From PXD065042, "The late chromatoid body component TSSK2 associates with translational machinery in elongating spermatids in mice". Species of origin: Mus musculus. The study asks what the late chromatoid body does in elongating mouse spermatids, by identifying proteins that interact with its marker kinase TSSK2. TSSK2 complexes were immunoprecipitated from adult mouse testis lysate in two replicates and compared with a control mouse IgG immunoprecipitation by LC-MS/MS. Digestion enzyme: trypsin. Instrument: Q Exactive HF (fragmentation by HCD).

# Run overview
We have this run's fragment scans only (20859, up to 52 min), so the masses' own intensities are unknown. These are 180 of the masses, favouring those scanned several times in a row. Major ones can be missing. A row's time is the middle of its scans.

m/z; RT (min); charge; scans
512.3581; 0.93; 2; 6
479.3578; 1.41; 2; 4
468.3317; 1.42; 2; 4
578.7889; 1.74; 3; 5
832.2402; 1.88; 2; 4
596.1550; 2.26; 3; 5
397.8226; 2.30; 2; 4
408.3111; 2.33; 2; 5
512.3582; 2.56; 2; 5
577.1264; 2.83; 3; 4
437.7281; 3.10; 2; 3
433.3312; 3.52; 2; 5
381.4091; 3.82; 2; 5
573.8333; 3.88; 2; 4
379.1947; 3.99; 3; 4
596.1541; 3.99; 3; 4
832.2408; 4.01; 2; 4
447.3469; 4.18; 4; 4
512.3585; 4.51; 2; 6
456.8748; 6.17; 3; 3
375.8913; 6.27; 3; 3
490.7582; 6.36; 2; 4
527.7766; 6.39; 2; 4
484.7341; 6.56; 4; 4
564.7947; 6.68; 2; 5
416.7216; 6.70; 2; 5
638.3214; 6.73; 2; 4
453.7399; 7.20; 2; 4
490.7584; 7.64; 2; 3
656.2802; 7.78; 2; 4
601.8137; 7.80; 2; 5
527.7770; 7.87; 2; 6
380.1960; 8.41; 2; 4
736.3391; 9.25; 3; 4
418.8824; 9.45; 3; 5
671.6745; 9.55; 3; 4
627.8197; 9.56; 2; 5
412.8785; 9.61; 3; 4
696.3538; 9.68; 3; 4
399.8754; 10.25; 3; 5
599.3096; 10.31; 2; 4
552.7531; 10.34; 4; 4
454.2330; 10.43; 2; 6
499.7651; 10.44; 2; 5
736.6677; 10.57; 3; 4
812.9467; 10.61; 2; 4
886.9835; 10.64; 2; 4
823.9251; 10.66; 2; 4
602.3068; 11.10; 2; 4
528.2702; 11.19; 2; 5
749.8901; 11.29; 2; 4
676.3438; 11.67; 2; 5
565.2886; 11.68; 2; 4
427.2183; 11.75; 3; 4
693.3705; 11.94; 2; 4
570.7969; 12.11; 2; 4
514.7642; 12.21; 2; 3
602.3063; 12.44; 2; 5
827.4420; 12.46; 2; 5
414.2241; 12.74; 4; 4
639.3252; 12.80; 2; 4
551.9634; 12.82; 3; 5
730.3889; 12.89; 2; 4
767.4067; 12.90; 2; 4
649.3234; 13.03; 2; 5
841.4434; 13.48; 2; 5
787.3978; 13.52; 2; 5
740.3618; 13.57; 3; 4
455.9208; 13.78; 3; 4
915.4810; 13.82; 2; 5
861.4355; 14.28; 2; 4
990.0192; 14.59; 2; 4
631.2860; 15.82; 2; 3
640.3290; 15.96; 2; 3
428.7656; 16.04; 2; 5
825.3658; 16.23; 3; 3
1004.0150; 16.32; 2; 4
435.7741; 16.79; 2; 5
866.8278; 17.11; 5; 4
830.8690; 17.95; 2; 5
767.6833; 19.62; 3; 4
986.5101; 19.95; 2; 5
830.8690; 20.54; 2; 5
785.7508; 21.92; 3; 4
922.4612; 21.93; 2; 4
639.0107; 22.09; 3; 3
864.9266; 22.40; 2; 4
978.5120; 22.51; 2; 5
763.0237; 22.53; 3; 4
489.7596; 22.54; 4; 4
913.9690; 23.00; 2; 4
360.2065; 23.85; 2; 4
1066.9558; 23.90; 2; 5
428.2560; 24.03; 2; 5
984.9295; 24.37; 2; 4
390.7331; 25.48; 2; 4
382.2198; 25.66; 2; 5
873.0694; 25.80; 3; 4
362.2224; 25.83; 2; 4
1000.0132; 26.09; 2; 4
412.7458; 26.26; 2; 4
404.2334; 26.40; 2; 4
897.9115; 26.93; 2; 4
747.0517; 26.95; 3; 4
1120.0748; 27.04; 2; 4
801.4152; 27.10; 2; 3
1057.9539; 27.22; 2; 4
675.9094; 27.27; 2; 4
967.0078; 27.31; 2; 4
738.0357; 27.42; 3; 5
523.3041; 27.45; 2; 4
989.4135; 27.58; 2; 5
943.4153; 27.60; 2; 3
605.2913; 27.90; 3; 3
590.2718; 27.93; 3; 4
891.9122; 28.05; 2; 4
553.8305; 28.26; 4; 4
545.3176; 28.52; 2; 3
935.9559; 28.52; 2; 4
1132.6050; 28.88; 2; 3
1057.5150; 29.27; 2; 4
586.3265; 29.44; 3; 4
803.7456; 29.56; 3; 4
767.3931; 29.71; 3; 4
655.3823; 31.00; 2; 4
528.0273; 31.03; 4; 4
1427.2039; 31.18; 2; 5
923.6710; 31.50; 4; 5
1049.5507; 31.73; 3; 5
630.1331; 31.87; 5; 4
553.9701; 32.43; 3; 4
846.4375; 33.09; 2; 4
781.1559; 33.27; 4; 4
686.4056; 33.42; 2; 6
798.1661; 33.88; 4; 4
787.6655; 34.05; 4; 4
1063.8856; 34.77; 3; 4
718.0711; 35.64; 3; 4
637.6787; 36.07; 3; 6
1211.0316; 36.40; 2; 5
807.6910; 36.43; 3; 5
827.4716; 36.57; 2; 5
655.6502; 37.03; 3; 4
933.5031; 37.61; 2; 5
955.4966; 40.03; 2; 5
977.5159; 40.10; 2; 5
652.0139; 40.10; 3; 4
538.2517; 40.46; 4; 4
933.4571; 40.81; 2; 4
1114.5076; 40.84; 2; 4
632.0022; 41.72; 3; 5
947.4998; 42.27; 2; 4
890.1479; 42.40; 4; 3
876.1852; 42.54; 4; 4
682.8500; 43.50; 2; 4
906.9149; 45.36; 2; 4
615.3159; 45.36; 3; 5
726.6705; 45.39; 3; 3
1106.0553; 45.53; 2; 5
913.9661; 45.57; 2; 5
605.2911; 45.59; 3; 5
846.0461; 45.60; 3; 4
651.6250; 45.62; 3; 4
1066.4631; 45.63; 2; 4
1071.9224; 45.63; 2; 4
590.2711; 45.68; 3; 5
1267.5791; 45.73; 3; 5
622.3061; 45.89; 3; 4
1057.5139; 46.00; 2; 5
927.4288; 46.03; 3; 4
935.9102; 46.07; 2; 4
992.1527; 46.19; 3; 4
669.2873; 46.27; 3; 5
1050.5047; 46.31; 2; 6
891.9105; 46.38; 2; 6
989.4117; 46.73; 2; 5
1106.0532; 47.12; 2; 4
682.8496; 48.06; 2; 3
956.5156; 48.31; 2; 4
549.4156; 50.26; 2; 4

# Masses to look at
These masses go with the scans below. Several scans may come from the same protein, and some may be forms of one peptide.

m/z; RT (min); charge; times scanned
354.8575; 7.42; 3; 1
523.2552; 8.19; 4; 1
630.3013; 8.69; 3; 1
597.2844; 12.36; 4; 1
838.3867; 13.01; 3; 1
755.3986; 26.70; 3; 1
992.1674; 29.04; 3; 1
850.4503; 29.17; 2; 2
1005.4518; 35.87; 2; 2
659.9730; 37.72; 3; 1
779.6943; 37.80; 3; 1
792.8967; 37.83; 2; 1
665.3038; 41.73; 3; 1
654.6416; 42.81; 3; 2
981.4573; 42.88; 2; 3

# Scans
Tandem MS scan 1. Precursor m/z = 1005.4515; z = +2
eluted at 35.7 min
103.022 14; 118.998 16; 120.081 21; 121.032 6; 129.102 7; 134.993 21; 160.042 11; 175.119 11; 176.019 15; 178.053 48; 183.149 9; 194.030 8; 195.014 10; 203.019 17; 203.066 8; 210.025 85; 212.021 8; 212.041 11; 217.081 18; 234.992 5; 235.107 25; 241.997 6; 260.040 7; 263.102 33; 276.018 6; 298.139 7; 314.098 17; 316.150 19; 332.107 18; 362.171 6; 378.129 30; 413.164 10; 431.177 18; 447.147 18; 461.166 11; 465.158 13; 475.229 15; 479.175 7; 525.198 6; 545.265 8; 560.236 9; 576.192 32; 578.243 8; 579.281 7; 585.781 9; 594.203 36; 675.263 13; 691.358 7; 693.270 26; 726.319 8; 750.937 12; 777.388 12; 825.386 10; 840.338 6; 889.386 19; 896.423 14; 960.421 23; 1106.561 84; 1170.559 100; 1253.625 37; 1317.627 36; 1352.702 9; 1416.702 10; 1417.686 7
Rank 1: DFDSEVFPIAYM[Oxidation]SW[Dioxidation]VR [85%]; alternatively anything else [15%]
Source protein: Immunoglobulin heavy variable V15-2 (Ighv15-2, A0A0A6YX72)
Annotated peaks: imm. F (120.081) | y1 (175.119) | int. DS (203.066) | int. SE (217.081) | a2 (235.107) | b2 (263.102) | int. SEV-H2O (298.139) | int. DSE-H2O (314.098) | int. SEV (316.150) | int. DSE (332.107) | b3 (378.129) | int. DSEV (431.177) | b4-H2O (447.147) | b4 (465.158) | y3-NH3 (475.229) | int. FDSE (479.175) | b5-H2O (576.192) | y4 (579.281) | y9^2 (585.781) | b5 (594.203) | b6-H2O (675.263) | b6 (693.270) | y5 (726.319) | y6-CH4SO (825.386) | b7 (840.338) | y6 (889.386) | y7-CH4SO (896.423) | y7 (960.421) | y9-CH4SO (1106.561) | y9 (1170.559) | y10-CH4SO (1253.625) | y10 (1317.627) | y11-CH4SO (1352.702) | y11 (1416.702)

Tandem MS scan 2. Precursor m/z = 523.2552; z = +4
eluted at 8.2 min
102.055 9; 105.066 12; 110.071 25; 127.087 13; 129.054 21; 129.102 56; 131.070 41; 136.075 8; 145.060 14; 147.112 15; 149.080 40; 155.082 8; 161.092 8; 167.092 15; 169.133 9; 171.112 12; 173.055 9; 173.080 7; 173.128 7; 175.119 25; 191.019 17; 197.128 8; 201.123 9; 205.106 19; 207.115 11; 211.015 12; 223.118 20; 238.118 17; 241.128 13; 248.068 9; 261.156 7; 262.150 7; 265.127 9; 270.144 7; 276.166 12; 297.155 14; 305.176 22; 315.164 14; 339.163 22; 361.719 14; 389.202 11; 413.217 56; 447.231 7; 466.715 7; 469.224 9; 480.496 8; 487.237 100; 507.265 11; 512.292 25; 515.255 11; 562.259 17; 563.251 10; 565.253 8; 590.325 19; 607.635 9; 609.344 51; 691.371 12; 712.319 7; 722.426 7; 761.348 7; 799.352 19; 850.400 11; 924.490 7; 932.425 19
Rank 1: DGPGDDRHSTKSDLPVHTR [99%]
Source protein: Centrosomal protein of 170 kDa protein B (Cep170b, Q80U49)
Annotated peaks: imm. H (110.071) | a2 (145.060) | b2 (173.055) | y1 (175.119) | y3^2 (207.115) | y2 (276.166) | y5^2 (305.176) | y6^2 (361.719) | y4 (512.292) | y16^3 (607.635) | y5 (609.344) | y6 (722.426) | y8 (924.490)

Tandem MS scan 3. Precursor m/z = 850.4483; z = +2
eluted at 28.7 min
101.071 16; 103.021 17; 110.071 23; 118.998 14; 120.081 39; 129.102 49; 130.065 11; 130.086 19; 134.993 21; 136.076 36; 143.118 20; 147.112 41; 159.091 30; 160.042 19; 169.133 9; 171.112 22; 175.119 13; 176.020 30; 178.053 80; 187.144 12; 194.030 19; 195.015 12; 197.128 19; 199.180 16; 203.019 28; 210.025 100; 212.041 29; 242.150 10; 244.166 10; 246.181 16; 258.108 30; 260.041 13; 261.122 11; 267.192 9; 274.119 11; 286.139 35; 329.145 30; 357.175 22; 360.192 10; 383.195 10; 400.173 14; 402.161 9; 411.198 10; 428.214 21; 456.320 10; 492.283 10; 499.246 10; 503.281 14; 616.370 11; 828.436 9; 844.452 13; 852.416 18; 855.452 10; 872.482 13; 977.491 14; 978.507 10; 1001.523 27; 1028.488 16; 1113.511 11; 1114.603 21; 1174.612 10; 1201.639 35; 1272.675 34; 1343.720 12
Rank 1: VADAAASLEQQLEQVK [99%]
Source protein: Golgin subfamily A member 3 (Golga3, P55937)
Annotated peaks: imm. Q (101.071) | y1-H2O (129.102) | y1-NH3 (130.086) | a2 (143.118) | y1 (147.112) | b2 (171.112) | y2 (246.181) | int. ADA (258.108) | b3 (286.139) | int. ADAA (329.145) | b4 (357.175) | b5 (428.214) | b6 (499.246) | y4 (503.281) | y5 (616.370) | y7-NH3 (855.452) | y7 (872.482) | y8 (1001.523) | y9 (1114.603) | y10 (1201.639) | y11 (1272.675) | y12 (1343.720)

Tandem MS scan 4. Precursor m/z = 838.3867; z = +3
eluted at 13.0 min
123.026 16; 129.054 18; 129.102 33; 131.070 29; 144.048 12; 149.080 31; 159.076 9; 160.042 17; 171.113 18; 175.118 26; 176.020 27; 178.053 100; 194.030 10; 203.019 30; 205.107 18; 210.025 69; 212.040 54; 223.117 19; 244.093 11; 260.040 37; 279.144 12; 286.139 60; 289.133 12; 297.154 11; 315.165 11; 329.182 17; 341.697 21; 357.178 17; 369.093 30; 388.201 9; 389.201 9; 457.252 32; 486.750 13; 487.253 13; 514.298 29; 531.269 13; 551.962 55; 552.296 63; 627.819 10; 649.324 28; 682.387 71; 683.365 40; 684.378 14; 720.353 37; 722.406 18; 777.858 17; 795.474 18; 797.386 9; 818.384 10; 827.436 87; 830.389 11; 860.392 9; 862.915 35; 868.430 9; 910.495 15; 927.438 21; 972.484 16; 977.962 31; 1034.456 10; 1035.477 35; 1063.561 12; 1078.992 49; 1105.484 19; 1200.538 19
Rank 1: LGDASDTEAVDGERGTAANPEPANR [99%]
Source protein: Centrosomal protein of 170 kDa protein B (Cep170b, Q80U49)
Annotated peaks: b2 (171.113) | y1 (175.118) | int. GDA (244.093) | b3 (286.139) | a4 (329.182) | b4 (357.178) | y4 (457.252) | y14^2 (720.353) | y15^2 (777.858) | y7 (797.386) | y16-H2O^2 (818.384) | y17^2 (862.915) | y8 (868.430) | y18^2 (927.438) | y19^2 (977.962) | y20^2 (1035.477) | y21^2 (1078.992) | y24^2 (1200.538)

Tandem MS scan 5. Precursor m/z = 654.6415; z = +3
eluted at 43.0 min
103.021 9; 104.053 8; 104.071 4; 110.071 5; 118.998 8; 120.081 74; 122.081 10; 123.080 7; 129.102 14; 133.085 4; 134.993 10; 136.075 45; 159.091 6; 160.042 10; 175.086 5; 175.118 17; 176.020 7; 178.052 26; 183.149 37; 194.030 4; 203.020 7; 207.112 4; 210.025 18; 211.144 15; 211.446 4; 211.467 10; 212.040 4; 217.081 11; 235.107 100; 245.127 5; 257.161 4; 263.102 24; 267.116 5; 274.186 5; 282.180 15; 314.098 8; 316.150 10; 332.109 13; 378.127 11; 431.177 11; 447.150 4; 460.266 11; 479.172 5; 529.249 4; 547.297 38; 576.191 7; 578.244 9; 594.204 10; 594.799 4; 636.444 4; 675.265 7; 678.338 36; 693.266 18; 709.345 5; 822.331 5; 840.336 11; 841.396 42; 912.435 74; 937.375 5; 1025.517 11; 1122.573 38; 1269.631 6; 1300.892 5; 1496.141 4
Compared with scan 1, the neutral mass is about 47.99 Da lighter. Shared peaks include that scan's b2, b3, b5, b6, b7 and y1. Shifted by that mass: that scan's y5 to 678.338, y6 to 841.396, y7 to 912.435, y9 to 1122.573, y10 to 1269.631.
Rank 1: DFDSEVFPIAYMSWVR [99%]
Source protein: Immunoglobulin heavy variable V15-2 (Ighv15-2, A0A0A6YX72)
Annotated peaks: imm. M (104.053) | imm. F (120.081) | imm. Y (136.075) | imm. W (159.091) | y1 (175.118) | int. PI-CO (183.149) | int. PI (211.144) | int. SE (217.081) | a2 (235.107) | int. FP (245.127) | y2-NH3 (257.161) | b2 (263.102) | y2 (274.186) | int. PIA (282.180) | int. DSE-H2O (314.098) | int. SEV (316.150) | int. DSE (332.109) | b3 (378.127) | int. DSEV (431.177) | b4-H2O (447.150) | y3 (460.266) | int. FDSE (479.172) | y4 (547.297) | b5-H2O (576.191) | b5 (594.204) | b6-H2O (675.265) | y5 (678.338) | b6 (693.266) | b7-H2O (822.331) | b7 (840.336) | y6 (841.396) | y7 (912.435) | y8 (1025.517) | y9 (1122.573) | y10 (1269.631)

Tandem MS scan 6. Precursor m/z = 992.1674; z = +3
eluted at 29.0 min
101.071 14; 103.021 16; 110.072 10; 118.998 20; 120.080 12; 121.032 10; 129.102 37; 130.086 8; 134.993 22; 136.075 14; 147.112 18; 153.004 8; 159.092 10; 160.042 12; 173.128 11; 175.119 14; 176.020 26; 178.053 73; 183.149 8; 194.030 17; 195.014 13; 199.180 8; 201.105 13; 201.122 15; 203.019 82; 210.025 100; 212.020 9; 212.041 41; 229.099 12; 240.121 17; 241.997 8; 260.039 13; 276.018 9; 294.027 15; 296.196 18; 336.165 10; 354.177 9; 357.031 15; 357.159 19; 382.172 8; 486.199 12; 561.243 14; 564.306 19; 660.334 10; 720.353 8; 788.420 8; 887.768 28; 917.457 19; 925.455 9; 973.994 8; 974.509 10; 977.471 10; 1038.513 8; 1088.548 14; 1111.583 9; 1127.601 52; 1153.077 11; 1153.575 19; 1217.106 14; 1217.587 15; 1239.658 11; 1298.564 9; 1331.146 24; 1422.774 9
Rank 1: LSLPMQETQLC[Carbamidomethyl]STASSLPLEKEEQVR [90%]
Source protein: Golgin subfamily A member 3 (Golga3, P55937)
Annotated peaks: imm. Q (101.071) | a2 (173.128) | y1 (175.119) | b2 (201.122) | b3-H2O (296.196) | int. PMQ (357.159) | int. PMQE (486.199) | y9^2 (564.306) | y5 (660.334) | y6 (788.420) | y23^3 (887.768) | y7 (917.457) | y24^3 (925.455) | y17^2 (973.994) | y19^2 (1088.548) | y9 (1127.601) | y20^2 (1153.077) | y20^2 M+1 (1153.575) | y21^2 (1217.106) | y23^2 (1331.146)

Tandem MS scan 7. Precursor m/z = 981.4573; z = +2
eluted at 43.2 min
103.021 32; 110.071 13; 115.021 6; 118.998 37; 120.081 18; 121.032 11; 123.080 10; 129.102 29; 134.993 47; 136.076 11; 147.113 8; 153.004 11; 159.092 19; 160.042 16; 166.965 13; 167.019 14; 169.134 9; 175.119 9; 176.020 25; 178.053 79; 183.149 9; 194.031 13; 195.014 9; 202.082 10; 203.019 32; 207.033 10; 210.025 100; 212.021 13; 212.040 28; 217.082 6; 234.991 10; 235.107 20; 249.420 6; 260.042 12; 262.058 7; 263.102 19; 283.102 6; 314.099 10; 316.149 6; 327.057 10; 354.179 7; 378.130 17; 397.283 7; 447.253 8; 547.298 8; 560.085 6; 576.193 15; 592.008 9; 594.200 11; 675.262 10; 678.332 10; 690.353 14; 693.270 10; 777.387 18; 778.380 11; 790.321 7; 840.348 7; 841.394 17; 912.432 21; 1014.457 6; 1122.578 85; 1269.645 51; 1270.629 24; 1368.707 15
Same neutral mass as scan 5, at another charge and at about the same time. The peaks in common include that scan's b7, y1, y4, y5, y6, y7, y9 and y10.
Rank 1: DFDSEVFPIAYMSWVR [99%]
Source protein: Immunoglobulin heavy variable V15-2 (Ighv15-2, A0A0A6YX72)
Annotated peaks: imm. F (120.081) | imm. Y (136.076) | imm. W (159.092) | y1 (175.119) | a2 (235.107) | b2 (263.102) | int. SEV (316.149) | b3 (378.130) | y4 (547.298) | b5-H2O (576.193) | b5 (594.200) | b6-H2O (675.262) | y5 (678.332) | b6 (693.270) | b7 (840.348) | y6 (841.394) | y7 (912.432) | y9 (1122.578) | y10 (1269.645) | y11 (1368.707)

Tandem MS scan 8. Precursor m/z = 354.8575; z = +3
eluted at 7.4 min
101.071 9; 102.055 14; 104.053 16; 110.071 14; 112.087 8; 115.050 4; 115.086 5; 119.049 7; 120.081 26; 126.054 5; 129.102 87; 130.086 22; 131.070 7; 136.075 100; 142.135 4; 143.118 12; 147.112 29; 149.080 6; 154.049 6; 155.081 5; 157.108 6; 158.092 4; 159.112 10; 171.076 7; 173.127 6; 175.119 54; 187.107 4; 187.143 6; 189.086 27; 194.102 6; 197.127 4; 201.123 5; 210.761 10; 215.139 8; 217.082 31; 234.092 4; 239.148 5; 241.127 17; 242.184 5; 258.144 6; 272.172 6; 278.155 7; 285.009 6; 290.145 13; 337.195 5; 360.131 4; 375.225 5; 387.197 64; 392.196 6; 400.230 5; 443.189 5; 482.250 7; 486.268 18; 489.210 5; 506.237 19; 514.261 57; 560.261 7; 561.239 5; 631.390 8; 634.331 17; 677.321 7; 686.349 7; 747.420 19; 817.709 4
Rank 1: VSELKNNMK [99%]
Source protein: Golgin subfamily A member 3 (Golga3, P55937)
Annotated peaks: imm. E (102.055) | imm. M (104.053) | y1-H2O (129.102) | y1-NH3 (130.086) | y1 (147.112) | a2 (159.112) | b2 (187.107) | y2 (278.155) | y3 (392.196) | y8^2 (482.250) | y4-NH3 (489.210) | y4 (506.237) | y5 (634.331) | y6 (747.420)

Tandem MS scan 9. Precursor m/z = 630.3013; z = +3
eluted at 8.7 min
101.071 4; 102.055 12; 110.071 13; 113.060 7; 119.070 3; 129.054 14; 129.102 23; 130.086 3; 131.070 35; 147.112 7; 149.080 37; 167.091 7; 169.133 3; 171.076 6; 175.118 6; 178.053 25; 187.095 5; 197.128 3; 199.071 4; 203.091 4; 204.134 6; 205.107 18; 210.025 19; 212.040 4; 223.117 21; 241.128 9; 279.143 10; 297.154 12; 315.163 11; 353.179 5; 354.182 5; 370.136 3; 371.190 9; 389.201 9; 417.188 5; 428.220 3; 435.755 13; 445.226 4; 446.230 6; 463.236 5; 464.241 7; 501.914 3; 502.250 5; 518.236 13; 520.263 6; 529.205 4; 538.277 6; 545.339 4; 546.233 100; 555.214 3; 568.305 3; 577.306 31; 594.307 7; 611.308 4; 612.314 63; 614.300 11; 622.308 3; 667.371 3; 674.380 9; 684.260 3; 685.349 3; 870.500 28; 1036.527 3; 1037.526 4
Rank 1: QSGDGQESTEPVENKVGK [90%]
Source protein: Protein CASC3 (Casc3, Q8K3W3)
Annotated peaks: a1 (101.071) | imm. E (102.055) | y1-H2O (129.102) | y1-NH3 (130.086) | y1 (147.112) | b2-NH3 (199.071) | y2 (204.134) | b4-H2O (370.136) | y8^2 (435.755) | y5 (545.339) | b6-H2O (555.214) | y6 (674.380) | b7-H2O (684.260) | y8 (870.500)

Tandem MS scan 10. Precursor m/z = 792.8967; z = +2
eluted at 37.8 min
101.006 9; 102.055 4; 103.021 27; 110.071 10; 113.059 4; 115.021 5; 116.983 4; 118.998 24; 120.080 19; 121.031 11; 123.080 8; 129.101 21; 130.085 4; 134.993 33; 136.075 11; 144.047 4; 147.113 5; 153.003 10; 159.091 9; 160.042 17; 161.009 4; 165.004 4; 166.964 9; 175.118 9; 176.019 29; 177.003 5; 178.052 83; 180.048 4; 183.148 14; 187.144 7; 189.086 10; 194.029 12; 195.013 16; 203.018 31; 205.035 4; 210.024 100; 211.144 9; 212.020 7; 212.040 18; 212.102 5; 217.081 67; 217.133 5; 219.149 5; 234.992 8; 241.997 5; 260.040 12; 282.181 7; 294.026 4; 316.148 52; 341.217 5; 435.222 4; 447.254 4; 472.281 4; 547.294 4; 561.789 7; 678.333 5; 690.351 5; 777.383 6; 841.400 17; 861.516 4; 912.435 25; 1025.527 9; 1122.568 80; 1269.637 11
Relative to scan 7, the neutral mass is about 377.12 Da lighter. The peaks in common include scan 7's y1, y4, y5, y6, y7, y9 and y10. Moved by the same mass: that scan's b5 to 217.081 (b2 here), b6 to 316.148 (b3 here).
Rank 1: SEVFPIAYMSWVR [99%]
Source protein: Immunoglobulin heavy variable V15-2 (Ighv15-2, A0A0A6YX72)
Annotated peaks: imm. E (102.055) | imm. F (120.080) | imm. Y (136.075) | imm. W (159.091) | y1 (175.118) | a2 (189.086) | b2 (217.081) | int. PIA (282.181) | b3 (316.148) | y4 (547.294) | y9^2 (561.789) | y5 (678.333) | y6 (841.400) | y7 (912.435) | y8 (1025.527) | y9 (1122.568) | y10 (1269.637)

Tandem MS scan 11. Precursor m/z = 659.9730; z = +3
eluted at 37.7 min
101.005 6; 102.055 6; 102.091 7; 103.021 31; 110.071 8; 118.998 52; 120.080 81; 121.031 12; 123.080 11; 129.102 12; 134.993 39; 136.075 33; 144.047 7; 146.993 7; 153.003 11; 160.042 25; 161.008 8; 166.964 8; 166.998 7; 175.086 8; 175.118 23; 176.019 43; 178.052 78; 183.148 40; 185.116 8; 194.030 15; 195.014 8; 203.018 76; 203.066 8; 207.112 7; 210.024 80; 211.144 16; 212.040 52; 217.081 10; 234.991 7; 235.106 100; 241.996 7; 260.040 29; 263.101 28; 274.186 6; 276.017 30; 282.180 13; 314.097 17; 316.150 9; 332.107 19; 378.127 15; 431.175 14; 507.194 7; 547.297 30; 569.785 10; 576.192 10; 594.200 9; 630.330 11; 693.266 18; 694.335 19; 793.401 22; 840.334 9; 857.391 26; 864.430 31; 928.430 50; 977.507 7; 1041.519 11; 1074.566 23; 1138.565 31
Relative to scan 5, this peptide measures about 15.99 Da heavier. Shared peaks include scan 5's b2, b3, b5, b6, b7, y1, y2 and y4. Shifted by that mass: that scan's y5 to 694.335, y6 to 857.391, y7 to 928.430, y8 to 1041.519, y9 to 1138.565.
Rank 1: DFDSEVFPIAYM[Oxidation]SWVR [99%]
Source protein: Immunoglobulin heavy variable V15-2 (Ighv15-2, A0A0A6YX72)
Annotated peaks: imm. E (102.055) | imm. F (120.080) | imm. Y (136.075) | y1 (175.118) | a2 (235.106) | b2 (263.101) | y2 (274.186) | int. PIA (282.180) | int. DSE-H2O (314.097) | int. SEV (316.150) | int. DSE (332.107) | b3 (378.127) | int. DSEV (431.175) | y4 (547.297) | y9^2 (569.785) | b5-H2O (576.192) | b5 (594.200) | y5-CH4SO (630.330) | b6 (693.266) | y5 (694.335) | b7 (840.334) | y6 (857.391) | y7-CH4SO (864.430) | y7 (928.430) | y8 (1041.519) | y9-CH4SO (1074.566) | y9 (1138.565)

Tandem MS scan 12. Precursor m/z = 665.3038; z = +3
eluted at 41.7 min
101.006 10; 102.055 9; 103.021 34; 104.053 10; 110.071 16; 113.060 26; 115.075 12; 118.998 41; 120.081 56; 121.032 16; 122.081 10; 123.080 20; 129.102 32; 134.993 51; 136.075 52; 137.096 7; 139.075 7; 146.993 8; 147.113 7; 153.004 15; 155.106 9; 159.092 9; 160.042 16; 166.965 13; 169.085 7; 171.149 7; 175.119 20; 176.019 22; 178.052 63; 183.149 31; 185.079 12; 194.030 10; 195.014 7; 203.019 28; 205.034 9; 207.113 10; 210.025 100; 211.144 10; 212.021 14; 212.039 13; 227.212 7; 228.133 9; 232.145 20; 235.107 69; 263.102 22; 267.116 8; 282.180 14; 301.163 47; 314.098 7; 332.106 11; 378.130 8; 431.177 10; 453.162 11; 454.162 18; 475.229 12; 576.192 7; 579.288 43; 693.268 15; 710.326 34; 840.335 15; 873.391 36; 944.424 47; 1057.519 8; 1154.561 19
Compared with scan 1, the neutral mass is about 16.00 Da lighter. Shared peaks include scan 1's b2, b3, b6, b7, y1 and y4. Shifted by that mass: that scan's y5 to 710.326, y6 to 873.391, y7 to 944.424, y9 to 1154.561.
Rank 1: DFDSEVFPIAYMSW[Dioxidation]VR [85%]; alternatively anything else [15%]
Source protein: Immunoglobulin heavy variable V15-2 (Ighv15-2, A0A0A6YX72)
Annotated peaks: imm. E (102.055) | imm. M (104.053) | imm. F (120.081) | imm. Y (136.075) | imm. W (159.092) | y1 (175.119) | a2 (235.107) | b2 (263.102) | int. PIA (282.180) | int. DSE-H2O (314.098) | int. DSE (332.106) | b3 (378.130) | int. DSEV (431.177) | y3-NH3 (475.229) | b5-H2O (576.192) | y4 (579.288) | b6 (693.268) | y5 (710.326) | b7 (840.335) | y6 (873.391) | y7 (944.424) | y8 (1057.519) | y9 (1154.561)

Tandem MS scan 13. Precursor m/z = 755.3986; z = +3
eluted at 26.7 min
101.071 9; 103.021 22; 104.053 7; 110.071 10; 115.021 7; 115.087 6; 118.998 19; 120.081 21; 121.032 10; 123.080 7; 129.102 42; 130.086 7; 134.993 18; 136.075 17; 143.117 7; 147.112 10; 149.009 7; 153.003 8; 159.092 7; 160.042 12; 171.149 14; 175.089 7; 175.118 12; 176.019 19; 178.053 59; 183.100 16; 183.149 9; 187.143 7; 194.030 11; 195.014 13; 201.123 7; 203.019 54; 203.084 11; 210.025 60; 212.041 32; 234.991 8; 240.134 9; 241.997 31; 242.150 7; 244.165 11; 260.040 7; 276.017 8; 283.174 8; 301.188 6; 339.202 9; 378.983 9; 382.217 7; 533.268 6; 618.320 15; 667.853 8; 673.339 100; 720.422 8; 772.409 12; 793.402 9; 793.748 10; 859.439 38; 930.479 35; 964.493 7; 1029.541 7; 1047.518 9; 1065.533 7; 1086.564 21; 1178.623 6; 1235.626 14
Rank 1: GRPAPLQDETLGVASVPSQWR [99%]
Source protein: Cytoplasmic dynein 2 intermediate chain 2 (Dync2i2, Q5U4F6)
Annotated peaks: imm. Q (101.071) | imm. W (159.092) | y1 (175.118) | b4-NH3^2 (183.100) | int. PLQ (339.202) | b4 (382.217) | b10^2 (533.268) | b12^2 (618.320) | b13^2 (667.853) | y5 (673.339) | b7 (720.422) | y6 (772.409) | y7 (859.439) | y8 (930.479) | b9 (964.493) | y9 (1029.541) | b10-H2O (1047.518) | b10 (1065.533) | y10 (1086.564) | b11 (1178.623) | b12 (1235.626)

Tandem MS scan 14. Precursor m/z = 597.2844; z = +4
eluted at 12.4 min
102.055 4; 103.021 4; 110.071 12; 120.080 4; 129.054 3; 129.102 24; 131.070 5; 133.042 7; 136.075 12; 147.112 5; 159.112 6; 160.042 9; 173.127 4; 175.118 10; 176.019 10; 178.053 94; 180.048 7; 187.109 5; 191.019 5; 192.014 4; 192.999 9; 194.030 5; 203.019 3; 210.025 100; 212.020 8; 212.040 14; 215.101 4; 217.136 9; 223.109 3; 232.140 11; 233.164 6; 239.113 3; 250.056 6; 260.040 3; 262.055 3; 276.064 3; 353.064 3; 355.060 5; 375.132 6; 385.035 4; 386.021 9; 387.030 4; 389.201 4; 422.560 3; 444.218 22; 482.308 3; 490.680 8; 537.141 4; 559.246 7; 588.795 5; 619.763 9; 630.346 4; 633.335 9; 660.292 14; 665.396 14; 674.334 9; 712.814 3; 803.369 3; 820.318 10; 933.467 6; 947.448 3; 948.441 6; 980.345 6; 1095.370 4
Rank 1: VKNIGYESASVSSTC[Carbamidomethyl]EPC[Carbamidomethyl]KNR [90%]
Source protein: Pericentriolar material 1 protein (Pcm1, Q9R0L6)
Annotated peaks: imm. E (102.055) | imm. C(cam) (133.042) | imm. Y (136.075) | y1 (175.118) | y10^2 (619.763) | y11-H2O^2 (660.292) | y5 (674.334) | y12^2 (712.814)

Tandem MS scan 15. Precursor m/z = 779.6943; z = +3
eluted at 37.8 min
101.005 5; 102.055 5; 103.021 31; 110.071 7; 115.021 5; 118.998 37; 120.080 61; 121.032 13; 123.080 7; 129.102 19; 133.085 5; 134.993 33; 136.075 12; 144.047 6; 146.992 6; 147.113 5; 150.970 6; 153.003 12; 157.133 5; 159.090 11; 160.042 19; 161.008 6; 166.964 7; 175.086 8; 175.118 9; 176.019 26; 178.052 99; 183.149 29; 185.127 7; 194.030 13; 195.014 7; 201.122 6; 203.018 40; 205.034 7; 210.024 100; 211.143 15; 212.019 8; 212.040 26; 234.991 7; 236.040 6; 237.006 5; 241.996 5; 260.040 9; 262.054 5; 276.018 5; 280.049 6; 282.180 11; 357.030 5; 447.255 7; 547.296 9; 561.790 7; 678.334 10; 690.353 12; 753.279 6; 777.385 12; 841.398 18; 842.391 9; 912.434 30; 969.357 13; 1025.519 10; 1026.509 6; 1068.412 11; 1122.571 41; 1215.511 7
Relative to scan 5, this peptide measures about 375.16 Da heavier. Recurring here: scan 5's y1, y4, y5, y6, y7, y8 and y9. Moved by the same mass: scan 5's b3 to 753.279 (b6 here), b5 to 969.357 (b8 here).
Rank 1: SC[Carbamidomethyl]KDFDSEVFPIAYMSWVR [99%]
Source protein: Immunoglobulin heavy variable V15-2 (Ighv15-2, A0A0A6YX72)
Annotated peaks: imm. E (102.055) | imm. F (120.080) | imm. Y (136.075) | imm. W (159.090) | y1 (175.118) | int. PIA (282.180) | y4 (547.296) | y9^2 (561.790) | y5 (678.334) | b6 (753.279) | y6 (841.398) | y7 (912.434) | b8 (969.357) | y8 (1025.519) | y9 (1122.571)

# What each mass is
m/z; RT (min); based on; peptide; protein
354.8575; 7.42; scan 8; VSELKNNMK; Golga3
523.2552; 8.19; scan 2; DGPGDDRHSTKSDLPVHTR; Cep170b
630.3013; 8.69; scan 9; QSGDGQESTEPVENKVGK; Casc3
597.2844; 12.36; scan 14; VKNIGYESASVSSTC[Carbamidomethyl]EPC[Carbamidomethyl]KNR; Pcm1
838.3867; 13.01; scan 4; LGDASDTEAVDGERGTAANPEPANR; Cep170b
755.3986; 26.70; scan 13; GRPAPLQDETLGVASVPSQWR; Dync2i2
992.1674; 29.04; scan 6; LSLPMQETQLC[Carbamidomethyl]STASSLPLEKEEQVR; Golga3
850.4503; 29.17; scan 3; VADAAASLEQQLEQVK; Golga3
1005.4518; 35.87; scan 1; DFDSEVFPIAYM[Oxidation]SW[Dioxidation]VR; Ighv15-2
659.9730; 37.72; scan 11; DFDSEVFPIAYM[Oxidation]SWVR; Ighv15-2
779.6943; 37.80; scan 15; SC[Carbamidomethyl]KDFDSEVFPIAYMSWVR; Ighv15-2
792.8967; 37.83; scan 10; SEVFPIAYMSWVR; Ighv15-2
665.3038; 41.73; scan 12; DFDSEVFPIAYMSW[Dioxidation]VR; Ighv15-2
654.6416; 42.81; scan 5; DFDSEVFPIAYMSWVR; Ighv15-2
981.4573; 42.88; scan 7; DFDSEVFPIAYMSWVR; Ighv15-2

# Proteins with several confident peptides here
- Scans 1, 5, 7, 10, 11, 12 and 15: 3 peptides of Immunoglobulin heavy variable V15-2 (Ighv15-2, A0A0A6YX72). These scans cover residues 40-58 of its 118 residues.
- Scans 2 and 4: 2 peptides of Centrosomal protein of 170 kDa protein B (Cep170b, Q80U49). These scans cover residues 329-347 and 1118-1142 of its 1574 residues.
- Scans 3, 6 and 8: 3 peptides of Golgin subfamily A member 3 (Golga3, P55937). These scans cover residues 126-151, 683-698 and 1349-1357 of its 1487 residues.